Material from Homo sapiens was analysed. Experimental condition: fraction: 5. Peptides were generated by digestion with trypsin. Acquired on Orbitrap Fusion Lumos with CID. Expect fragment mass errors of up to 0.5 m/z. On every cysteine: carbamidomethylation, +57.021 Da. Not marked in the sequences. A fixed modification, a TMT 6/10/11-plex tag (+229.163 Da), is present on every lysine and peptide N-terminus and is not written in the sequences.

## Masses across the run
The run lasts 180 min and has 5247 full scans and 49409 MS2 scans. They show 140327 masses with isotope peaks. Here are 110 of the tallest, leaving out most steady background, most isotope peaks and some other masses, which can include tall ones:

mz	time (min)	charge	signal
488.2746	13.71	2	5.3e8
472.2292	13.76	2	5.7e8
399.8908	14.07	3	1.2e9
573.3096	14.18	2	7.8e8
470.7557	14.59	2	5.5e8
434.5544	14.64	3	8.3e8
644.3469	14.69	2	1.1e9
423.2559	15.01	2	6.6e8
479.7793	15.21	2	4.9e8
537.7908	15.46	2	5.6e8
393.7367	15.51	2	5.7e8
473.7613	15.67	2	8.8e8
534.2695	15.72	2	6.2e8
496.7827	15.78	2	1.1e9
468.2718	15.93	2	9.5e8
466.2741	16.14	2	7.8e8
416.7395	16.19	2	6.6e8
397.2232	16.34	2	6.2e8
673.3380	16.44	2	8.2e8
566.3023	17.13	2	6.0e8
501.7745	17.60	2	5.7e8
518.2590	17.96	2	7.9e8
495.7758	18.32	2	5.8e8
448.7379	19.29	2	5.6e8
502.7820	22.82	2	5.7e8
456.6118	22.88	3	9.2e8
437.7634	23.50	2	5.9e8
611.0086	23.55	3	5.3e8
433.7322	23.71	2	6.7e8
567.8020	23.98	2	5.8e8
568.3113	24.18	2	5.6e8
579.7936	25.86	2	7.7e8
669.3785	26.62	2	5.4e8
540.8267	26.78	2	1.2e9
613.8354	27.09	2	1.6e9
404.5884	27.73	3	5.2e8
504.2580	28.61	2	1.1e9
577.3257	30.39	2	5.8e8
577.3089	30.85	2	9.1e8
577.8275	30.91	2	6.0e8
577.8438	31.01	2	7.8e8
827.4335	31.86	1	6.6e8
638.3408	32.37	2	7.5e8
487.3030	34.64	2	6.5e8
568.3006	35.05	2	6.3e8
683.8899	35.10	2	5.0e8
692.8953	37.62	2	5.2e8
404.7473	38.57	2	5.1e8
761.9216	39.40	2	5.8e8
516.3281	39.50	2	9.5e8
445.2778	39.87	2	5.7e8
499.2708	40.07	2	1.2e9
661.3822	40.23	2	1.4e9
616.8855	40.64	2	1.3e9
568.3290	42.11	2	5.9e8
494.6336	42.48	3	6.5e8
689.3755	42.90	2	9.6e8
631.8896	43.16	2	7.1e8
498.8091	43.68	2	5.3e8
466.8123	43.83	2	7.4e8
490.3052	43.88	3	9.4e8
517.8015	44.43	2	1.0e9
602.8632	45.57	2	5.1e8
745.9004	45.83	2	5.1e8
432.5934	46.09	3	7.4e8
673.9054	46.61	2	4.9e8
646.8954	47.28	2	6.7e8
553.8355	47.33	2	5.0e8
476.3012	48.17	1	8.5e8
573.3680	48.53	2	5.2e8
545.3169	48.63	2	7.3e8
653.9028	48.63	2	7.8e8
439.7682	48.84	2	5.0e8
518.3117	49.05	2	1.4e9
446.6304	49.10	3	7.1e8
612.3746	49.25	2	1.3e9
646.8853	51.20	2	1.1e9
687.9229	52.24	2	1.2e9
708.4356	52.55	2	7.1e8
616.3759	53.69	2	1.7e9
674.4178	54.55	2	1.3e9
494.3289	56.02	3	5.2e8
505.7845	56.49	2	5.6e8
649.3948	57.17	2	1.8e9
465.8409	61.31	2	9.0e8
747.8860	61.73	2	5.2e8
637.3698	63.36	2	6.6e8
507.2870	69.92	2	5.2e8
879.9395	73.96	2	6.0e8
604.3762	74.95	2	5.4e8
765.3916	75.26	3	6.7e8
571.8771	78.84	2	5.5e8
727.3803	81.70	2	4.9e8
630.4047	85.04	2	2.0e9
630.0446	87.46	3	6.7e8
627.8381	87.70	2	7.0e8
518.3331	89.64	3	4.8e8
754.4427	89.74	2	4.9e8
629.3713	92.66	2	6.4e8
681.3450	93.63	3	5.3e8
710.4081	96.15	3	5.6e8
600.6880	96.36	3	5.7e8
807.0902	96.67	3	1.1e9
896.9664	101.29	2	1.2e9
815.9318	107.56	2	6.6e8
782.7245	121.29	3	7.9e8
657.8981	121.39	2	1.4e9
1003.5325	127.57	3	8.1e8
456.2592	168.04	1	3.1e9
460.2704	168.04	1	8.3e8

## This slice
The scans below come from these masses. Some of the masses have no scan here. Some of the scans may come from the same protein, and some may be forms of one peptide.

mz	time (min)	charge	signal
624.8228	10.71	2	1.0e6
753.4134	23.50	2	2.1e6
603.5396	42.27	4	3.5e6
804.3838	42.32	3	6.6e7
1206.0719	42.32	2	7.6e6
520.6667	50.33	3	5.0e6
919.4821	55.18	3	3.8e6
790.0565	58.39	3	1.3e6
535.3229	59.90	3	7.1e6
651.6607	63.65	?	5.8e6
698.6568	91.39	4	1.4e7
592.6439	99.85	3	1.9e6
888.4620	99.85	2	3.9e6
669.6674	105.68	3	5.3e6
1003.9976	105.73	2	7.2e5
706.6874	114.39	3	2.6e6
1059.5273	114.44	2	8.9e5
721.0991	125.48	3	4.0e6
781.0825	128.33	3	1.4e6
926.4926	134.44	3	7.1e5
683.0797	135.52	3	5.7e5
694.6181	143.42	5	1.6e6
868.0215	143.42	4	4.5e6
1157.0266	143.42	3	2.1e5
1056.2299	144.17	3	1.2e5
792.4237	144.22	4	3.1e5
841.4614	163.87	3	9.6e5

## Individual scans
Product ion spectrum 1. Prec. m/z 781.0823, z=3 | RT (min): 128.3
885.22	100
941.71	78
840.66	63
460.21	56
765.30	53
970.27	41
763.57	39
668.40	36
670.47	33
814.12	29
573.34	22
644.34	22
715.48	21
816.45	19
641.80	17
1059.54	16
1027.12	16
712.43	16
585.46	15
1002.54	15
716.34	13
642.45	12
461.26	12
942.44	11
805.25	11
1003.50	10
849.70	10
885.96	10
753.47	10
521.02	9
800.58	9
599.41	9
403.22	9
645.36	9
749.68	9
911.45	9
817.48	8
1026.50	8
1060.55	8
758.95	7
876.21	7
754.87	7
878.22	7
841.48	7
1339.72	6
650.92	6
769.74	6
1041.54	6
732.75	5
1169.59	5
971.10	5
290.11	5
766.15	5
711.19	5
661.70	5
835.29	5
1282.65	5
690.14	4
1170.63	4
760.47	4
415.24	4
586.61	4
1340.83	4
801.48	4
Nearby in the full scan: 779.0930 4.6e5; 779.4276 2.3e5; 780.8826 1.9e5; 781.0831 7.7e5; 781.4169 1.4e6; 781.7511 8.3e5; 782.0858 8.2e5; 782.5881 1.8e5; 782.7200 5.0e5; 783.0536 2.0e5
Matched peaks:
290.11: y2 +DR
403.22: y3 +L
460.21: y4 +G
573.34: y5 +L
644.34: y6 +A
715.48: y7 +A
816.45: y8 +T
1002.54: y9 +W
1059.54: y10 +G
415.24: b2 +AN
599.41: b4 +PS
712.43: b5 +L
911.45: b7 +AQ
1169.59: b9 +EE
585.46: b9++
1282.65: b10 +L
641.80: b10++
1339.72: b11 +G
670.47: b11++
763.57: b12++ +W
814.12: b13++ +T
849.70: b14++ +A
885.22: b15++ +A
941.71: b16++ +L
970.27: b17++ +G
1026.50: b18++ +L
1041.54: y10-H2O
840.66: b14-H2O++
461.26: y4 iso1
645.36: y6 iso1
716.34: y7 iso1
817.48: y8 iso1
1003.50: y9 iso1
1060.55: y10 iso1
1170.63: b9 iso1
1340.83: b11 iso1
Proposed sequence: ANPSLAQEELGWTAALGLDR
Certainty: near certain, 99%

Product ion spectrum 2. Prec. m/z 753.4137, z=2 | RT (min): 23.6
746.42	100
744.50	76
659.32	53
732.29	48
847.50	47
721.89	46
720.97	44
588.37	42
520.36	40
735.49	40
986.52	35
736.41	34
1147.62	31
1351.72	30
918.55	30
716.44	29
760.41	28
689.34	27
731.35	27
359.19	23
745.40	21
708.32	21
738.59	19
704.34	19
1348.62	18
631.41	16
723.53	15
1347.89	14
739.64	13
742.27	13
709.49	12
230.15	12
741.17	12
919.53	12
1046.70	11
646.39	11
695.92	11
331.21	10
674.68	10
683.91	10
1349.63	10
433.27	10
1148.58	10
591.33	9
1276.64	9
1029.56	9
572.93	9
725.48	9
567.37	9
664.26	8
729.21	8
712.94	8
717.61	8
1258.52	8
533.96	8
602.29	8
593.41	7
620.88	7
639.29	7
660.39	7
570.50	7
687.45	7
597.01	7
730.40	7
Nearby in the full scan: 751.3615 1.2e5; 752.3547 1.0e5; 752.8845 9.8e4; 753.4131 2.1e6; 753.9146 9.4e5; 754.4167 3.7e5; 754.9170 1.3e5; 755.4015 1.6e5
Matched peaks:
433.27: y2 +GK
520.36: y3 +S
746.42: y5 +PE
847.50: y6 +T
918.55: y7 +A
1046.70: y8 +Q
1147.62: y9 +T
359.19: b1 +E
588.37: b3 +TQ
659.32: b4 +A
760.41: b5 +T
986.52: b7 +PE
1029.56: y8-NH3
570.50: b3-H2O
331.21: a1
631.41: a4 or y4-H2O
744.50: prec-H2O++
660.39: b4 iso1
919.53: y7 iso1
1148.58: y9 iso1
Proposed sequence: ETQATPESGK
Certainty: near certain, 99%

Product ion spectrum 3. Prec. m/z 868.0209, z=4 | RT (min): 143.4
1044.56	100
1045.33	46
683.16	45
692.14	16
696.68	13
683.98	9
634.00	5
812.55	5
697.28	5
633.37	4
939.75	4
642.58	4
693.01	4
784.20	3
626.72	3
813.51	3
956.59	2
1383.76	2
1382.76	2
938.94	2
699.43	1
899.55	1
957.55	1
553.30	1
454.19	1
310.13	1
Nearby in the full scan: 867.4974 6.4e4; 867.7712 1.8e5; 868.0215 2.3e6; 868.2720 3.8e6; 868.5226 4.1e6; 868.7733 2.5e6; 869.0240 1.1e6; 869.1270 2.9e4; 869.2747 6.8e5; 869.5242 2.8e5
Matched peaks:
784.20: y11++
696.68: y16+++
699.43: b4
812.55: b5 +I
899.55: b6 +S
956.59: b7 +G
642.58: b10++ +PET
1382.76: b11 +V
692.14: y9++ or b11++
1044.56: b18++ or y16++
813.51: b5 iso1
957.55: b7 iso1
1383.76: b11 iso1
Proposed sequence: NLLEISGPETVPLPNVPSIALPSKPAK
Certainty: very likely, 90%

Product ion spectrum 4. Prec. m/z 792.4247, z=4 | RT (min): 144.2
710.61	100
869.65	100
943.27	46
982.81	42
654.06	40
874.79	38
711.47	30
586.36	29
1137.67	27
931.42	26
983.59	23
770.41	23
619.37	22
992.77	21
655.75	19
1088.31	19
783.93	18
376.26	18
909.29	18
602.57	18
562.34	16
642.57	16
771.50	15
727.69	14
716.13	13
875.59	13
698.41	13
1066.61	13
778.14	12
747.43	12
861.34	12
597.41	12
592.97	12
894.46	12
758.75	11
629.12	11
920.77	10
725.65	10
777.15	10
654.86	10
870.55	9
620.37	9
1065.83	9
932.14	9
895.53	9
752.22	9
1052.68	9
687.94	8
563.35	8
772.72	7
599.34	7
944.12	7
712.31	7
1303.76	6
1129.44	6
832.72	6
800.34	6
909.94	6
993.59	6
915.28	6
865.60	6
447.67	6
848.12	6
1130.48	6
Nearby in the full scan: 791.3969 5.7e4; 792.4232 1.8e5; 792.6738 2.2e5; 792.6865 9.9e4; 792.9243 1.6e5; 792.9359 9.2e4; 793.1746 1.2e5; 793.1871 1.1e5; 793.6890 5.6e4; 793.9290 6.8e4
Matched peaks:
376.26: y1 +K
562.34: y2 +W
619.37: y3 +G
747.43: y4 +Q
894.46: y5 +M(ox)
447.67: y5++
602.57: y8++ +PLV
874.79: y12++
931.42: y13++ +I
597.41: b9++
654.06: b10++ +I
710.61: b11++ +I
909.29: b14++ +PWN
982.81: b15++ +F
865.60: y12-H2O++
563.35: y2 iso1
620.37: y3 iso1
Proposed sequence: HEPVGVCGQIIPWNFPLVM(ox)QGWK
Certainty: near certain, 99%

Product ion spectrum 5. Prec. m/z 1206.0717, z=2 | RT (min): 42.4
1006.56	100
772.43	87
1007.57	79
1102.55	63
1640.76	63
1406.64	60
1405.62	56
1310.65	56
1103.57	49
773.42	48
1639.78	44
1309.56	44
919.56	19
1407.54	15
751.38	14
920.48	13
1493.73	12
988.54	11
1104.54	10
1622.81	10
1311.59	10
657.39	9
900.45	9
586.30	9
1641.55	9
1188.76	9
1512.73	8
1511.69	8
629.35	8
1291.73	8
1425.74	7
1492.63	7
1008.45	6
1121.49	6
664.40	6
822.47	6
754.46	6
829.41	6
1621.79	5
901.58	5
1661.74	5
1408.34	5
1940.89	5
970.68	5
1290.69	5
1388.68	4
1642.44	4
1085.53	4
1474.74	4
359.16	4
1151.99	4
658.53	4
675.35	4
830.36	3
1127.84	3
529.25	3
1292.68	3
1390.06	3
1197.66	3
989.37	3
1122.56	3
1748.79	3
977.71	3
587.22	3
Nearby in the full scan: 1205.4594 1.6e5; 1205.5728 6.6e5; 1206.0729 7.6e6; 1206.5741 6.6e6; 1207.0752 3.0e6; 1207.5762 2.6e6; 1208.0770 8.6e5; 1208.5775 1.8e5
Matched peaks:
664.40: y3 +CQK
751.38: y4 +S
822.47: y5 +A
919.56: y6 +P
1006.56: y7 +S
1121.49: y8 +D
1309.56: y10 +ST
1511.69: y12 +SD
1639.78: y14 +GA
970.68: y18++
359.16: b1 +E
529.25: b3 +LG
586.30: b4 +G
657.39: b5 +A
772.43: b6 +D
829.41: b7 +G
900.45: b8 +A
1102.55: b10 +SD
1290.69: b12 +ST
1405.62: b13 +D
1492.63: b14 +S
988.54: y7-H2O
1291.73: y10-H2O
1493.73: y12-H2O
1621.79: y14-H2O
1622.81: y14-NH3
754.46: b6-H2O
1085.53: b10-NH3
1474.74: b14-H2O
629.35: a5
587.22: b4 iso1
658.53: b5 iso1
773.42: b6 iso1
830.36: b7 iso1
920.48: y6 iso1
989.37: y7-H2O iso1
1007.57: y7 iso1
1103.57: b10 iso1
1122.56: y8 iso1
1512.73: y12 iso1
Proposed sequence: ELGGADGASDSTDSPASCQK
Certainty: near certain, 99%

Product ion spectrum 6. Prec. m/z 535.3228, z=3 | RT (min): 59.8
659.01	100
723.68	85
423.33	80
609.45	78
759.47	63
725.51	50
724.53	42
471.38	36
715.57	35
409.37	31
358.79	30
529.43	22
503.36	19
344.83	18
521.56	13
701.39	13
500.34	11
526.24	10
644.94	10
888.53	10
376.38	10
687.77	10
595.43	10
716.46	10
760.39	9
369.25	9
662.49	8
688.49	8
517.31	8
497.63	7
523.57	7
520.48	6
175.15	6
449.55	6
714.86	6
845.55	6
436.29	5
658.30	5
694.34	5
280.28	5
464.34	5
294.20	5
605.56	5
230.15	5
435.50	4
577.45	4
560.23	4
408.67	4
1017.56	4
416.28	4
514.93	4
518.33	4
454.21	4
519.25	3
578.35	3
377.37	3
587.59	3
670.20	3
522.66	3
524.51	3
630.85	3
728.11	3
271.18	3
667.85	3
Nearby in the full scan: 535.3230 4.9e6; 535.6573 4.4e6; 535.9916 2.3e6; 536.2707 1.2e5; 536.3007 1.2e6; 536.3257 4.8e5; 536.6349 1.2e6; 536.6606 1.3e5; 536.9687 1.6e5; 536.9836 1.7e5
Matched peaks:
175.15: y1 +R
605.56: y5
662.49: y6 +G
759.47: y7 +P
888.53: y8 +E
1017.56: y9 +E
587.59: b1 +K
358.79: b2++ +E
845.55: b3 +E
423.33: b3++
609.45: b7++
659.01: b8++ +V
715.57: b9++ +I
271.18: y2-NH3
369.25: y3-H2O
517.31: y4-NH3
688.49: a2
500.34: b5++ or y9-H2O++
529.43: prec-H2O+++
760.39: y7 iso1
Proposed sequence: KEEPGAFVIR
Certainty: near certain, 99%

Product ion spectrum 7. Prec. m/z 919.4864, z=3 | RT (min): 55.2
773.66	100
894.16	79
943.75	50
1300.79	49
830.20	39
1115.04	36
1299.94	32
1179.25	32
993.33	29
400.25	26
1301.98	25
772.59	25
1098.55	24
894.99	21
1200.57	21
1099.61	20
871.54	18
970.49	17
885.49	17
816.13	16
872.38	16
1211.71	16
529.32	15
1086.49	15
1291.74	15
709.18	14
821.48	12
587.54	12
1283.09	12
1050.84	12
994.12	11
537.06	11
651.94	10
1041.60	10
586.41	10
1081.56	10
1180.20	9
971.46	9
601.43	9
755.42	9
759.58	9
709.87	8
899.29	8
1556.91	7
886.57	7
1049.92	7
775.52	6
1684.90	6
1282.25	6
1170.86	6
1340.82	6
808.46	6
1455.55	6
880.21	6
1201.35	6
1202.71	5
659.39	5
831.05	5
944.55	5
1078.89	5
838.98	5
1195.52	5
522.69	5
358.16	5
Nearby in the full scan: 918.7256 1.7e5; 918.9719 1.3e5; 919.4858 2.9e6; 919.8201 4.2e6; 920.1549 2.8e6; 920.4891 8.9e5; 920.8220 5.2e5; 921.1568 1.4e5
Matched peaks:
400.25: y3 +PQR
529.32: y4 +E
772.59: y6 +NE
871.54: y7 +V
970.49: y8 +V
1098.55: y9 +Q
1211.71: y10 +I
1340.82: y11 +E
1684.90: y14 +ETN
1086.49: y16++ +KE
1200.57: y18++ +VE
358.16: b1 +Q
586.41: b3 +VE
537.06: b5++ +KE
601.43: b6++ +E
651.94: b7++ +T
709.18: b8++ +N
773.66: b9++ +E
830.20: b10++ +I
894.16: b11++ +Q
993.33: b13++ +VV
1115.04: b15++ +NE
1179.25: b16++ +E
1291.74: b18++ +PQ
755.42: y6-NH3
1081.56: y9-NH3
943.75: b12++ or b4
971.46: y8 iso1
1099.61: y9 iso1
Proposed sequence: QVEKEETNEIQVVNEEPQR
Certainty: near certain, 99%

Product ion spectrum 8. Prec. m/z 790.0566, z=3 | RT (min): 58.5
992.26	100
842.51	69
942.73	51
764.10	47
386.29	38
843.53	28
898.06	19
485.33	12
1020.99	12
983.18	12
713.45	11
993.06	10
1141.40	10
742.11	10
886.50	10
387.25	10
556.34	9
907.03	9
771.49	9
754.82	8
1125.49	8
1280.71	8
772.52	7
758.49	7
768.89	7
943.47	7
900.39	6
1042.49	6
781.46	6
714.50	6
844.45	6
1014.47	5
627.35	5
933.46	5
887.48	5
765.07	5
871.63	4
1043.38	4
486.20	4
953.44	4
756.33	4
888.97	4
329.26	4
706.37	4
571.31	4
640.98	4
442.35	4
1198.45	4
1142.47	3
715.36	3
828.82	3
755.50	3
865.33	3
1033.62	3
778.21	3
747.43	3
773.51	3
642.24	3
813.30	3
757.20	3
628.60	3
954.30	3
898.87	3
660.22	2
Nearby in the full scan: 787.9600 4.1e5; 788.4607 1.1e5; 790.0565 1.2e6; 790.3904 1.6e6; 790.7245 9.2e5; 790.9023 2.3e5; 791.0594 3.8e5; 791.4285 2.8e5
Matched peaks:
329.26: y3 +PGR
386.29: y4 +G
485.33: y5 +V
556.34: y6 +A
627.35: y7 +A
771.49: y9 +GS
886.50: y10 +D
1014.47: y12 +GA
764.10: y18++
442.35: b2 +IV
571.31: b3 +E
713.45: b5 +AA
842.51: b6 +E
742.11: b14++
871.63: b17++ +DGS
907.03: b18++ +A
942.73: b19++ +A
992.26: b20++ +V
898.06: b18-H2O++
983.18: b20-H2O++
387.25: y4 iso1
486.20: y5 iso1
843.53: b6 iso1
887.48: y10 iso1
Proposed sequence: IVEAAEPGEGGDGADGSAAVGPGR
Certainty: near certain, 99%

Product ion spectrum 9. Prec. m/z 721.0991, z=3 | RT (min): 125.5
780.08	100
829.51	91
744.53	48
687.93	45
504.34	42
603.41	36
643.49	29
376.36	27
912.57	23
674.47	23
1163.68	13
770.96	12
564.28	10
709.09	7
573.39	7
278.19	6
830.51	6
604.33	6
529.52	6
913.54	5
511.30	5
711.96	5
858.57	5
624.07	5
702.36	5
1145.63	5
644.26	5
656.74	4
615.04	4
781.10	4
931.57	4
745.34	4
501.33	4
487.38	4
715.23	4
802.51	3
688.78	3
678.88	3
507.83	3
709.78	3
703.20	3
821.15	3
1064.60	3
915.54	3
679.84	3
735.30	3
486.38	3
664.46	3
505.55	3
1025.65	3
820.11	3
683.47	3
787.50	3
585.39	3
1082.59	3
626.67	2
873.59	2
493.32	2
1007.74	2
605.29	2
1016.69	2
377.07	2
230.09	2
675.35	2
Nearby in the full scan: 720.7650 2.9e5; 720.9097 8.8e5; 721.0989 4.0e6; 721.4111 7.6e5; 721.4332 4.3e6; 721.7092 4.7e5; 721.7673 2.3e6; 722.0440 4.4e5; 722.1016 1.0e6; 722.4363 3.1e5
Matched peaks:
376.36: y1 +K
504.34: y2 +Q
603.41: y3 +V
674.47: y4 +A
787.50: y5 +L
858.57: y6 +A
915.54: y7 +G
1016.69: y8 +T
802.51: b6
931.57: b7 +E
1145.63: b9 +TL
573.39: b9++
687.93: b12++ +TGA
744.53: b13++ +L
780.08: b14++ +A
829.51: b15++ +V
585.39: y3-H2O
564.28: b9-H2O++
643.49: b11-H2O++
770.96: b14-H2O++
604.33: y3 iso1
675.35: y4 iso1
Proposed sequence: LSSVSVETLTGALAVQK
Certainty: near certain, 99%

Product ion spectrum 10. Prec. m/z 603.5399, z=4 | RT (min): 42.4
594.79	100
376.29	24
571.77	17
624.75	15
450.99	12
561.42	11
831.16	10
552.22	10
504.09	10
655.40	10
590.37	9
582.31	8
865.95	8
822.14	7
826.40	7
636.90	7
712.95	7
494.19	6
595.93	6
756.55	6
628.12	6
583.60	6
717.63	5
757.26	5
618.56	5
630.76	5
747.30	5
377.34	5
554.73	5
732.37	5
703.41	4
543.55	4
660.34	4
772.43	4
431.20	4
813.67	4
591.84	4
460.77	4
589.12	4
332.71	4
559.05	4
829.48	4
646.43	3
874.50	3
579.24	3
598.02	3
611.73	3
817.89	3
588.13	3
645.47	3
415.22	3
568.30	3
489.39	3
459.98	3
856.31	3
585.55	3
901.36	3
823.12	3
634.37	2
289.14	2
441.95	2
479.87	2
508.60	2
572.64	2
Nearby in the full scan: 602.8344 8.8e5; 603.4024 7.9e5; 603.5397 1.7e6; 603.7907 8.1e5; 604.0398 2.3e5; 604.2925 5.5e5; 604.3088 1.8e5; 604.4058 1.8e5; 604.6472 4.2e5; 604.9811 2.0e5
Matched peaks:
504.09: y2 +QK
561.42: y8++
655.40: y10++ +ST
594.79: b11++
831.16: b16++
376.29: y1 or y4++
552.22: b10++ or y8-H2O++
Proposed sequence: ELGGADGASDSTDSPASCQK
Certainty: near certain, 99%

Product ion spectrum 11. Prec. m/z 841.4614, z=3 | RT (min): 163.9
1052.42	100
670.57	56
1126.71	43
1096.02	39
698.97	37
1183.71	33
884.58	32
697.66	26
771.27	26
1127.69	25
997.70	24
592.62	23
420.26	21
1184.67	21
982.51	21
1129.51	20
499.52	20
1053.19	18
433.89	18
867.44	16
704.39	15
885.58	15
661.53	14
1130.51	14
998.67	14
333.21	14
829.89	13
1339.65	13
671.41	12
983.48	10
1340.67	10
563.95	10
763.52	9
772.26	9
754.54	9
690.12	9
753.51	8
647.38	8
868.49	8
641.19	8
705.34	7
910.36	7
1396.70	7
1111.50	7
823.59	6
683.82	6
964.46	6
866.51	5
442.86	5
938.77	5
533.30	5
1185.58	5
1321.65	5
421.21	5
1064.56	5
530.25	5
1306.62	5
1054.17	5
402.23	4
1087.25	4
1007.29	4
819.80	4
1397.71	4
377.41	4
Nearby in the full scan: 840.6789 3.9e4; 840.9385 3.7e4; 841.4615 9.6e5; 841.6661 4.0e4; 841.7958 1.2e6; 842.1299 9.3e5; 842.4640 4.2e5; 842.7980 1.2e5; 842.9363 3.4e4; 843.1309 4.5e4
Matched peaks:
333.21: y3 +GTR
420.26: y4 +S
533.30: y5 +I
647.38: y6 +N
704.39: y7 +G
867.44: y8 +Y
982.51: y9 +D
1129.51: y10 +F
1339.65: y12 +PI
670.57: y12++
1396.70: y13 +G
698.97: y13++
763.52: y14++ +E
884.58: b6
997.70: b7 +L
499.52: b7++
1126.71: b8 +E
563.95: b8++
1183.71: b9 +G
592.62: b9++
641.19: b10++ +P
697.66: b11++ +I
771.27: b12++ +F
938.77: b15++ +DYG
1052.42: b17++ +NI
1096.02: b18++ +S
402.23: y4-H2O
964.46: y9-H2O
1111.50: y10-H2O
1321.65: y12-H2O
661.53: y12-H2O++
753.51: b5-H2O
866.51: b6-H2O
421.21: y4 iso1
705.34: y7 iso1
868.49: y8 iso1
885.58: b6 iso1
983.48: y9 iso1
998.67: b7 iso1
1127.69: b8 iso1
1130.51: y10 iso1
1184.67: b9 iso1
1340.67: y12 iso1
1397.71: y13 iso1
Proposed sequence: IDIVTLLEGPIFDYGNISGTR
Certainty: near certain, 99%

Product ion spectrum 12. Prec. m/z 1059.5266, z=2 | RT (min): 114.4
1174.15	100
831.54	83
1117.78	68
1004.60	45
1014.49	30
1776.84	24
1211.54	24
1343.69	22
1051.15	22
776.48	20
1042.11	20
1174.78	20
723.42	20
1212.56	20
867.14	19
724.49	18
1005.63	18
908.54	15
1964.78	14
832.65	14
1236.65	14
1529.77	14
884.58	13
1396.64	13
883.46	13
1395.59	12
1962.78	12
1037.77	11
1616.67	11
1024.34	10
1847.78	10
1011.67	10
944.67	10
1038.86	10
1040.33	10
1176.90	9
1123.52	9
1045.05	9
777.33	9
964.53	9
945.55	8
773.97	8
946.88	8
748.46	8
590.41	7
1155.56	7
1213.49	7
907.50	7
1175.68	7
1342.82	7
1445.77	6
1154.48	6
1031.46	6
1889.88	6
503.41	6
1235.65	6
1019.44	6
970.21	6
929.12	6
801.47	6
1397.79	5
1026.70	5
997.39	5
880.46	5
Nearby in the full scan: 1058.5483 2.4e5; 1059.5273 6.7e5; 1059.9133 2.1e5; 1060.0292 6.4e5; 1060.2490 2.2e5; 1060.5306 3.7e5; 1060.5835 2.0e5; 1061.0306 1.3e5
Matched peaks:
723.42: y7
883.46: y8 +C
1154.48: y11 +TGL
1211.54: y12 +G
1342.82: y13 +M
503.41: b2 +IC
590.41: b3 +S
776.48: b4 +W
907.50: b5 +M
964.53: b6 +G
1235.65: b9 +TGL
1395.59: b10 +C
748.46: a4
777.33: b4 iso1
1212.56: y12 iso1
1396.64: b10 iso1
Proposed sequence: ICSWMGTGLCPGPLSPR
Certainty: very likely, 90%

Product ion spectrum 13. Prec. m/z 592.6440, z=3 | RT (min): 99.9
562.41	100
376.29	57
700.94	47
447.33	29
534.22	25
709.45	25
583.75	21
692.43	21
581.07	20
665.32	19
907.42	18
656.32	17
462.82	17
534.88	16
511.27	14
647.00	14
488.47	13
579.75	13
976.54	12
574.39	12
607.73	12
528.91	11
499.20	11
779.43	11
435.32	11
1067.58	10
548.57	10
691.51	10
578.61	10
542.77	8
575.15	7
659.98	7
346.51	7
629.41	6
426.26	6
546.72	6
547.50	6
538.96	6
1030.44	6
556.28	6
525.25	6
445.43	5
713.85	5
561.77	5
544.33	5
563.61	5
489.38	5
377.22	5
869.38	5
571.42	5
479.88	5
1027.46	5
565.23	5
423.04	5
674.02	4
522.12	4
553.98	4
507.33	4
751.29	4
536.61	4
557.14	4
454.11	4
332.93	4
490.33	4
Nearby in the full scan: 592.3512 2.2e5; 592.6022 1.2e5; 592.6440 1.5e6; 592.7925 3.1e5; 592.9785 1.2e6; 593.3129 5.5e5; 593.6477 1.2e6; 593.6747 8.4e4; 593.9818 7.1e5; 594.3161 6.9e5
Matched peaks:
376.29: y1 +K
447.33: y2 +A
562.41: y3 +D
709.45: y4 +F
869.38: y5 +C
435.32: y5++
499.20: y6++ +Q
542.77: y7++ +S
779.43: b4
907.42: b5 +Q
1067.58: b6 +C
607.73: b7++ +F
665.32: b8++ +D
700.94: b9++ +A
544.33: y3-H2O
656.32: b8-H2O++
377.22: y1 iso1
Proposed sequence: YWLSQCFDAK
Certainty: near certain, 99%

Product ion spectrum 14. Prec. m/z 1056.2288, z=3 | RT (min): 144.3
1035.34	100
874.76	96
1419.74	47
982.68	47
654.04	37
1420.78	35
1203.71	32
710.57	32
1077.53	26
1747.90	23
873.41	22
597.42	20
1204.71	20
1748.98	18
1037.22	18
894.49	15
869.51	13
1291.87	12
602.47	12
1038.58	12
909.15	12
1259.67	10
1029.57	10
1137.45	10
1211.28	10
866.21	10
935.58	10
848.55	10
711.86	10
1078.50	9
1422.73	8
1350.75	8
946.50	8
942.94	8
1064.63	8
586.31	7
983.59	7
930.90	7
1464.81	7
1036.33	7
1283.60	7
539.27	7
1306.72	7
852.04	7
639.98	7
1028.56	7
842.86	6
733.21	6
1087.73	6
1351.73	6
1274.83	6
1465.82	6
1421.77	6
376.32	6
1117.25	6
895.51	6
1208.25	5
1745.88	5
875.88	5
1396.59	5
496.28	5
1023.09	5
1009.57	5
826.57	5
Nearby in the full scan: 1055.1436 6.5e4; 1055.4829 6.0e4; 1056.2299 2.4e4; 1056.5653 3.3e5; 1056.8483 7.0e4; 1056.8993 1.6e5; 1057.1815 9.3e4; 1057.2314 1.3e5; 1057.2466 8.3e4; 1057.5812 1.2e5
The same neutral mass as scan 4, at another charge and at about the same time. Recurring here: scan 4's b9++, b10++, b11++, b14++, b15++, y1, y5 and y12++.
Matched peaks:
376.32: y1 +K
894.49: y5
1203.71: y8 +PLV
1350.75: y9 +F
1464.81: y10 +N
1747.90: y12 +PW
874.76: y12++
930.90: y13++ +I
496.28: b2 +HE
848.55: b6
597.42: b9++ +CGQ
1306.72: b10 +I
654.04: b10++
1419.74: b11 +I
710.57: b11++
852.04: b13++ +PW
909.15: b14++ +N
982.68: b15++ +F
1087.73: b17++ +PL
1137.45: b18++ +V
1274.83: b20++ +M(ox)Q
1396.59: b22++ +GW
602.47: y8++ or y3-NH3
895.51: y5 iso1
1204.71: y8 iso1
1351.73: y9 iso1
1420.78: b11 iso1
1465.82: y10 iso1
1748.98: y12 iso1
Proposed sequence: HEPVGVCGQIIPWNFPLVM(ox)QGWK
Certainty: near certain, 99%

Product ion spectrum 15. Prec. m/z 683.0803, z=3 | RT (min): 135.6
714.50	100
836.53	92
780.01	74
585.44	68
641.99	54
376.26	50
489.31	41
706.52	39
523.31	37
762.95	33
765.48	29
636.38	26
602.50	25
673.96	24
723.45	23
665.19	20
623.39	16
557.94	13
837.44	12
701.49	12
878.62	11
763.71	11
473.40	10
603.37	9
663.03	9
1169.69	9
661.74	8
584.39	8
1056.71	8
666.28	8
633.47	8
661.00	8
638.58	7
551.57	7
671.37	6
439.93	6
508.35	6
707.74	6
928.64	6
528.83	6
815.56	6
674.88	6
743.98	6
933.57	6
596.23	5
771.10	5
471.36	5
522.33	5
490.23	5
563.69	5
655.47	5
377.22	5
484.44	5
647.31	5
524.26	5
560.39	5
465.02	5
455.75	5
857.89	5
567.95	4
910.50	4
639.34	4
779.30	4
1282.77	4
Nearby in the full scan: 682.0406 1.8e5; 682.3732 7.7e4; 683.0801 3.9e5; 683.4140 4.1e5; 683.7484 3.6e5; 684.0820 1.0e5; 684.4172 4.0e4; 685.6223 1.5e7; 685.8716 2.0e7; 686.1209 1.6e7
Matched peaks:
376.26: y1 +K
523.31: y2 +M(ox)
636.38: y3 +I
765.48: y4 +E
878.62: y5 +L
439.93: y5++
560.39: y7++ +QL
714.50: b5
815.56: b6 +T
928.64: b7 +I
465.02: b7++
1056.71: b8 +Q
528.83: b8++
1169.69: b9 +L
585.44: b9++
1282.77: b10 +L
641.99: b10++
706.52: b11++ +E
762.95: b12++ +I
836.53: b13++ +M(ox)
455.75: b7-H2O++
377.22: y1 iso1
524.26: y2 iso1
Proposed sequence: VNLTGTIQLLEIM(ox)K
Certainty: near certain, 99%

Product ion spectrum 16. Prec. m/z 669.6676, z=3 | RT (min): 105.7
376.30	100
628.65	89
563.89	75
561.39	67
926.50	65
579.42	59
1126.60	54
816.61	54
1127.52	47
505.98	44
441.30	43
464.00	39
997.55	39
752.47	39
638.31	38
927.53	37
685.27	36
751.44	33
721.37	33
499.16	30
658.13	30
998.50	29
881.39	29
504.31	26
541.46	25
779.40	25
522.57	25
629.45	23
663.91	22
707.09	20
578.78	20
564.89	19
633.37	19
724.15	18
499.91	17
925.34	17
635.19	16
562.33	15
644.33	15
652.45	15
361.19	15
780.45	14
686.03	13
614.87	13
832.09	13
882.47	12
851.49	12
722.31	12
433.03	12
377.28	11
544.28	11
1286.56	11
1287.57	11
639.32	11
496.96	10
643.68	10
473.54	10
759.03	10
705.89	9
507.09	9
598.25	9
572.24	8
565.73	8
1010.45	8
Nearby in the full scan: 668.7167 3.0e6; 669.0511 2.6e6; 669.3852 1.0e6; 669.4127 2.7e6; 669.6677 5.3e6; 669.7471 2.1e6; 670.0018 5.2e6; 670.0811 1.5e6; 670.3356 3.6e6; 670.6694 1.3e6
Matched peaks:
376.30: y1 +K
504.31: y2 +Q
561.39: y3 +G
721.37: y4 +C
361.19: y4++
881.39: y5 +C
441.30: y5++
1010.45: y6 +E
505.98: y6++
541.46: y7++ +A
614.87: y8++ +F
751.44: y10++ +CL
779.40: b4
926.50: b5 +F
997.55: b6 +A
499.16: b6++
1126.60: b7 +E
563.89: b7++
1286.56: b8 +C
724.15: b9++ +C
752.47: b10++ +G
816.61: b11++ +Q
544.28: y3-NH3
638.31: a3
663.91: prec-H2O+++
377.28: y1 iso1
562.33: y3 iso1
722.31: y4 iso1
780.45: b4 iso1
882.47: y5 iso1
927.53: b5 iso1
998.50: b6 iso1
1127.52: b7 iso1
1287.57: b8 iso1
Proposed sequence: LYCLFAECCGQK
Certainty: near certain, 99%

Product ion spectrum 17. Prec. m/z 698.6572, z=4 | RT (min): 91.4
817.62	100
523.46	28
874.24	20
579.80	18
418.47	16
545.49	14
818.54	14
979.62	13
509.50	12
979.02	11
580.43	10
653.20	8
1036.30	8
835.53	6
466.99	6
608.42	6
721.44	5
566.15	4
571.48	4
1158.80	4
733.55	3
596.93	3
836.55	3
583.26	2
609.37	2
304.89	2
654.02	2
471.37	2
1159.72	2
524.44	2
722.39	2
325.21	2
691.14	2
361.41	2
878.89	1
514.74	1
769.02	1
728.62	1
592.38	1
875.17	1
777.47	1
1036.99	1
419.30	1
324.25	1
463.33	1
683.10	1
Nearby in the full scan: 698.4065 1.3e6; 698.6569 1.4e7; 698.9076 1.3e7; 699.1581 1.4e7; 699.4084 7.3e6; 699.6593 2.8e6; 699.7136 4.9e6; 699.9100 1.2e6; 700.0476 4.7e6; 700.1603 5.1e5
Matched peaks:
463.33: y2 +SK
592.38: y3 +E
596.93: y6++ +NKE
733.55: y8++ +CL
817.62: y10++ +PA
545.49: y10+++
874.24: y11++ +L
583.26: y11+++
979.02: y13++ +PL
471.37: b2 +LQ
608.42: b3 +H
304.89: b3++
835.53: b5 +IN
418.47: b5++
466.99: b6++ +P
523.46: b7++ +L
1158.80: b8 +L
579.80: b8++
580.43: a3
653.20: y13+++ or y7++
1036.30: y14++ or b14++
609.37: b3 iso1
836.55: b5 iso1
1159.72: b8 iso1
Proposed sequence: LQHINPLLPACLNKEESK
Certainty: near certain, 99%

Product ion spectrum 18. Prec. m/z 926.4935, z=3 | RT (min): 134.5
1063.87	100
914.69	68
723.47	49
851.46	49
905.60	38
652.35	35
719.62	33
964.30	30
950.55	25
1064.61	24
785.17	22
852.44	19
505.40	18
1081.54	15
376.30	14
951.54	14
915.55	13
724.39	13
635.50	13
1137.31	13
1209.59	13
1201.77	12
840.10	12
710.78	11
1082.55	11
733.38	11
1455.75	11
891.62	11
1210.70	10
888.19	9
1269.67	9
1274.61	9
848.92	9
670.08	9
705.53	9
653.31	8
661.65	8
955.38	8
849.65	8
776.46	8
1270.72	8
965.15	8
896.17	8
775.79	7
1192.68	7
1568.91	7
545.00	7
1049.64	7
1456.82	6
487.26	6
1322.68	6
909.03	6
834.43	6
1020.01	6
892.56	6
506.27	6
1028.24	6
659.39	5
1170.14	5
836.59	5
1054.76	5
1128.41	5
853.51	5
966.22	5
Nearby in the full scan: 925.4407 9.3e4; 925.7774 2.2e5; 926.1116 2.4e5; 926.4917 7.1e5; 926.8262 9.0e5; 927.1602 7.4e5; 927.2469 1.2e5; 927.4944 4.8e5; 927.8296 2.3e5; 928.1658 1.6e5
Matched peaks:
376.30: y1 +K
505.40: y2 +E
652.35: y3 +M(ox)
723.47: y4 +A
851.46: y5 +Q
950.55: y6 +V
1081.54: y7 +M
1209.59: y8 +Q
1322.68: y9 +L
836.59: y12++ +YSV
733.38: b4
891.62: b6 +GT
1049.64: b8 +GT
1269.67: b10 +GY
635.50: b10++
1455.75: b12 +SV
1568.91: b13 +L
785.17: b13++
848.92: b14++ +Q
914.69: b15++ +M
964.30: b16++ +V
1028.24: b17++ +Q
1063.87: b18++ +A
1137.31: b19++ +M(ox)
1201.77: b20++ +E
487.26: y2-H2O
834.43: y5-NH3
1064.61: y7-NH3
670.08: b11-H2O++
719.62: b12-H2O++
840.10: b14-H2O++
905.60: b15-H2O++
1054.76: b18-H2O++
705.53: a4 or y4-H2O
653.31: y3 iso1
724.39: y4 iso1
852.44: y5 iso1
892.56: b6 iso1
951.54: y6 iso1
1082.55: y7 iso1
1210.70: y8 iso1
1270.72: b10 iso1
1456.82: b12 iso1
Proposed sequence: IYNLGTGTGYSVLQMVQAM(ox)EK
Certainty: near certain, 99%

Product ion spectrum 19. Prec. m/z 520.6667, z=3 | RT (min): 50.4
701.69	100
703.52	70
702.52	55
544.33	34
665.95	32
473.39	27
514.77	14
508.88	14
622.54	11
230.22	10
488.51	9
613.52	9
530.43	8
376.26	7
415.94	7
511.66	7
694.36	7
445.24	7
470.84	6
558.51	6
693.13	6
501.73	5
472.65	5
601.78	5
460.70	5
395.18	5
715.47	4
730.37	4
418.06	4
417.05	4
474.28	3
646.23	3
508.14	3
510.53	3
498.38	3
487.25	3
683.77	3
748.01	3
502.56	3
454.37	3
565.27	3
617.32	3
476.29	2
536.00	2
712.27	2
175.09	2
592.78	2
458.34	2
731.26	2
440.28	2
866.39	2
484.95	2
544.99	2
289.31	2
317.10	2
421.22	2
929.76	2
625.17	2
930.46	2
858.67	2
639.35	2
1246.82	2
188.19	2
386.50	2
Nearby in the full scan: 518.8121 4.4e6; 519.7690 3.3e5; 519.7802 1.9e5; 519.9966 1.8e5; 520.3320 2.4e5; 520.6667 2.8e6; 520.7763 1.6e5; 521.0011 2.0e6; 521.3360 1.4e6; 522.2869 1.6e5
Matched peaks:
376.26: y1 +K
473.39: y2 +P
508.88: y4++ +WK
558.51: y5++ +V
622.54: y6++ +Q
317.10: b1 +S
445.24: b2 +Q
730.37: b4 +VW
592.78: b6++ +KP
613.52: y6-H2O++
289.31: a1
544.33: b3 or b5++
514.77: prec-H2O+++
474.28: y2 iso1
731.26: b4 iso1
Proposed sequence: SQVWKPK
Certainty: near certain, 99%

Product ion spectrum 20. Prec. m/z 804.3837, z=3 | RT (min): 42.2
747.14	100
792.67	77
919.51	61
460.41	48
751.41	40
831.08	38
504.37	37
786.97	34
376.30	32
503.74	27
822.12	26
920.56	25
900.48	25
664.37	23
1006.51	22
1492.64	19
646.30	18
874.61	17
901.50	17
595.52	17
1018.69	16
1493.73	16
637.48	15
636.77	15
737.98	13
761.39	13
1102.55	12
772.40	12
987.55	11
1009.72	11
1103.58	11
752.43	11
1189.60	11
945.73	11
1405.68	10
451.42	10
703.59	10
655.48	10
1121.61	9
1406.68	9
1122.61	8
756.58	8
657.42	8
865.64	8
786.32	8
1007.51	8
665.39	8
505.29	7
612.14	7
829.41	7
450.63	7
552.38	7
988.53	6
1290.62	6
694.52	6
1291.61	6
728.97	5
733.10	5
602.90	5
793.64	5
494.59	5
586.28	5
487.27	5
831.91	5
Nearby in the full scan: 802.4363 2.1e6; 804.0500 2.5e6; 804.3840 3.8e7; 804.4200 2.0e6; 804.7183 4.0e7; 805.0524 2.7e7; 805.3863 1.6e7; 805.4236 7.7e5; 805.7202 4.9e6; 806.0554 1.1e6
The same neutral mass as scan 5, at another charge and at about the same time. The peaks in common include scan 5's b12, b13, b14, y3, y4, y6, y7 and y8.
Matched peaks:
376.30: y1 +K
504.37: y2 +Q
664.37: y3 +C
751.41: y4 +S
919.51: y6 +PA
460.41: y6++
1006.51: y7 +S
503.74: y7++
1121.61: y8 +D
655.48: y10++ +ST
756.58: y12++ +SD
657.42: b5
772.40: b6 +D
829.41: b7 +G
900.48: b8 +A
987.55: b9 +S
1102.55: b10 +D
1189.60: b11 +S
595.52: b11++
1290.62: b12 +T
1405.68: b13 +D
703.59: b13++
1492.64: b14 +S
747.14: b14++
831.08: b16++ +PA
874.61: b17++ +S
1018.69: b19++ +CQ
487.27: y2-NH3
636.77: b12-H2O++
694.52: b13-H2O++
737.98: b14-H2O++
786.32: b15-H2O++
822.12: b16-H2O++
865.64: b17-H2O++
1009.72: b19-H2O++
505.29: y2 iso1
665.39: y3 iso1
752.43: y4 iso1
920.56: y6 iso1
1007.51: y7 iso1
1406.68: b13 iso1
1493.73: b14 iso1
Proposed sequence: ELGGADGASDSTDSPASCQK
Certainty: near certain, 99%

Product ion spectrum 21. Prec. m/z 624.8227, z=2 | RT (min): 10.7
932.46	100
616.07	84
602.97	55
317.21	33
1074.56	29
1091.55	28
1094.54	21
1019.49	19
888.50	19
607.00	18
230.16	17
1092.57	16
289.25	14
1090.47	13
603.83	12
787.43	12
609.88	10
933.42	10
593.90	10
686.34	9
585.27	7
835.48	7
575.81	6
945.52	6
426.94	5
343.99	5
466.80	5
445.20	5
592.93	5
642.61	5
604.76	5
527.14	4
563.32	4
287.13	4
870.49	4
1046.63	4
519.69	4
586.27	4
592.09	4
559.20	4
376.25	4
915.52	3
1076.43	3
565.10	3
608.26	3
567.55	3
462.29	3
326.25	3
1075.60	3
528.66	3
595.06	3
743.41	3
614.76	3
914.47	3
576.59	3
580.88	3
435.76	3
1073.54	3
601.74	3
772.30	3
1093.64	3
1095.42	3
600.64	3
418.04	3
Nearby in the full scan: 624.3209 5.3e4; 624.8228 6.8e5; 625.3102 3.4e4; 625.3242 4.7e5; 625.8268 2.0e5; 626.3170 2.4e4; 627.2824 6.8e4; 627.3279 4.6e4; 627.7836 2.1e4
Matched peaks:
462.29: y4
563.32: y5 +T
835.48: y8 +GNT
932.46: y9 +P
466.80: y9++
317.21: b1 +S
585.27: b4 +PGN
686.34: b5 +T
787.43: b6 +T
888.50: b7 +T
945.52: b8 +G
1074.56: b9 +E
287.13: y2-NH3
445.20: y4-NH3
914.47: y9-H2O
915.52: y9-NH3
870.49: b7-H2O
289.25: a1
616.07: prec-H2O++
933.42: y9 iso1
1075.60: b9 iso1
Proposed sequence: SPGNTTTGER
Certainty: near certain, 99%

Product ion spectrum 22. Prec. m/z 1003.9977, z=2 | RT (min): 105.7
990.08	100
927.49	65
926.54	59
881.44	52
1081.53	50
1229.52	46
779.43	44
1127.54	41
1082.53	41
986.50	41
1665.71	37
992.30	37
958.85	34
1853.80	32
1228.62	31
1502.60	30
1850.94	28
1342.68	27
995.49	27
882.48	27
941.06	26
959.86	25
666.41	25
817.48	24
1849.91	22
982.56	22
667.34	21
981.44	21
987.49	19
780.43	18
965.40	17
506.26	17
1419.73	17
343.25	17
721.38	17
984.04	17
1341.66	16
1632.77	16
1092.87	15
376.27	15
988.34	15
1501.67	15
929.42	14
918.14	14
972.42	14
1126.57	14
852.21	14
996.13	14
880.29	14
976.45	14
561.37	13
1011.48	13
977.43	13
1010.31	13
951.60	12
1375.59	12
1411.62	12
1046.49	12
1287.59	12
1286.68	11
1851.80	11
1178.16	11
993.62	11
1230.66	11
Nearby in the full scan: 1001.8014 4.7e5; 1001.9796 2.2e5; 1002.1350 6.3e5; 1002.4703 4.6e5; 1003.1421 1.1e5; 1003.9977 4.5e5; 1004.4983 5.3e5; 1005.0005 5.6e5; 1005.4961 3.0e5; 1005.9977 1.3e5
Same neutral mass as scan 16, in a different charge state and at about the same time. The peaks in common include scan 16's b4, b5, b7, b8, y1, y3, y4 and y5.
Matched peaks:
376.27: y1 +K
561.37: y3 +GQ
721.38: y4 +C
881.44: y5 +C
1081.53: y7 +AE
1228.62: y8 +F
1341.66: y9 +L
1501.67: y10 +C
343.25: b1 +L
506.26: b2 +Y
666.41: b3 +C
779.43: b4 +L
926.54: b5 +F
1126.57: b7 +AE
1286.68: b8 +C
780.43: b4 iso1
882.48: y5 iso1
1082.53: y7 iso1
1287.59: b8 iso1
Proposed sequence: LYCLFAECCGQK
Certainty: near certain, 99%

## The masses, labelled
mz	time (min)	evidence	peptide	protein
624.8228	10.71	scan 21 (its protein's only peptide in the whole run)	SPGNTTTGER	CPAP (rests on one peptide)
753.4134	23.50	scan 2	ETQATPESGK	DGKQ
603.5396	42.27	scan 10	ELGGADGASDSTDSPASCQK	TNS4
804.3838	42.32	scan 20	ELGGADGASDSTDSPASCQK	TNS4
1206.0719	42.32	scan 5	ELGGADGASDSTDSPASCQK	TNS4
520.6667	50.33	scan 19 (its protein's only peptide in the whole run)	SQVWKPK	MMAA (rests on one peptide)
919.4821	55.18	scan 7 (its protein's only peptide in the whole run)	QVEKEETNEIQVVNEEPQR	GOLM1 (rests on one peptide)
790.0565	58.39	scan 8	IVEAAEPGEGGDGADGSAAVGPGR	DGKQ
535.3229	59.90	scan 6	KEEPGAFVIR	TNS4
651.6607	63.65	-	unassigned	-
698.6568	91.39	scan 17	LQHINPLLPACLNKEESK	MCMBP
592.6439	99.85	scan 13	YWLSQCFDAK	UBASH3B
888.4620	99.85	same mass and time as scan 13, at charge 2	YWLSQCFDAK	UBASH3B
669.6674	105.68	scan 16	LYCLFAECCGQK	TOR1A
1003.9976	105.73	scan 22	LYCLFAECCGQK	TOR1A
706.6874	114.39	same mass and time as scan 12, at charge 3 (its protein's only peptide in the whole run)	ICSWMGTGLCPGPLSPR	ATAD3B (rests on one peptide)
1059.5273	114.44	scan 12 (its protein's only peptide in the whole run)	ICSWMGTGLCPGPLSPR	ATAD3B (rests on one peptide)
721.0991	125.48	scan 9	LSSVSVETLTGALAVQK	TNS4
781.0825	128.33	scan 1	ANPSLAQEELGWTAALGLDR	GALE
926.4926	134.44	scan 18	IYNLGTGTGYSVLQMVQAM(ox)EK	GALE
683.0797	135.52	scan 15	VNLTGTIQLLEIM(ox)K	GALE
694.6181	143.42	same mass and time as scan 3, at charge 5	NLLEISGPETVPLPNVPSIALPSKPAK	CHMP4B
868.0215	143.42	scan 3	NLLEISGPETVPLPNVPSIALPSKPAK	CHMP4B
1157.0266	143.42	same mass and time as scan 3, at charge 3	NLLEISGPETVPLPNVPSIALPSKPAK	CHMP4B
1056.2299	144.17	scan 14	HEPVGVCGQIIPWNFPLVM(ox)QGWK	ALDH1B1
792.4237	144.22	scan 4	HEPVGVCGQIIPWNFPLVM(ox)QGWK	ALDH1B1
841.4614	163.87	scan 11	IDIVTLLEGPIFDYGNISGTR	ANK3

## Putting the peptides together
- Scans 1, 15 and 18: 3 peptides of UDP-glucose 4-epimerase (GALE, Q14376). These scans cover residues 107-120, 266-286 and 309-328 of its 348 residues.
- Scans 2 and 8: 2 peptides of Diacylglycerol kinase theta (DGKQ, P52824). These scans cover residues 264-297 of its 942 residues.
- Scans 5, 6, 9, 10 and 20: 3 peptides of Tensin-4 (TNS4, Q8IZW8). These scans cover residues 465-474, 558-577 and 587-603 of its 715 residues.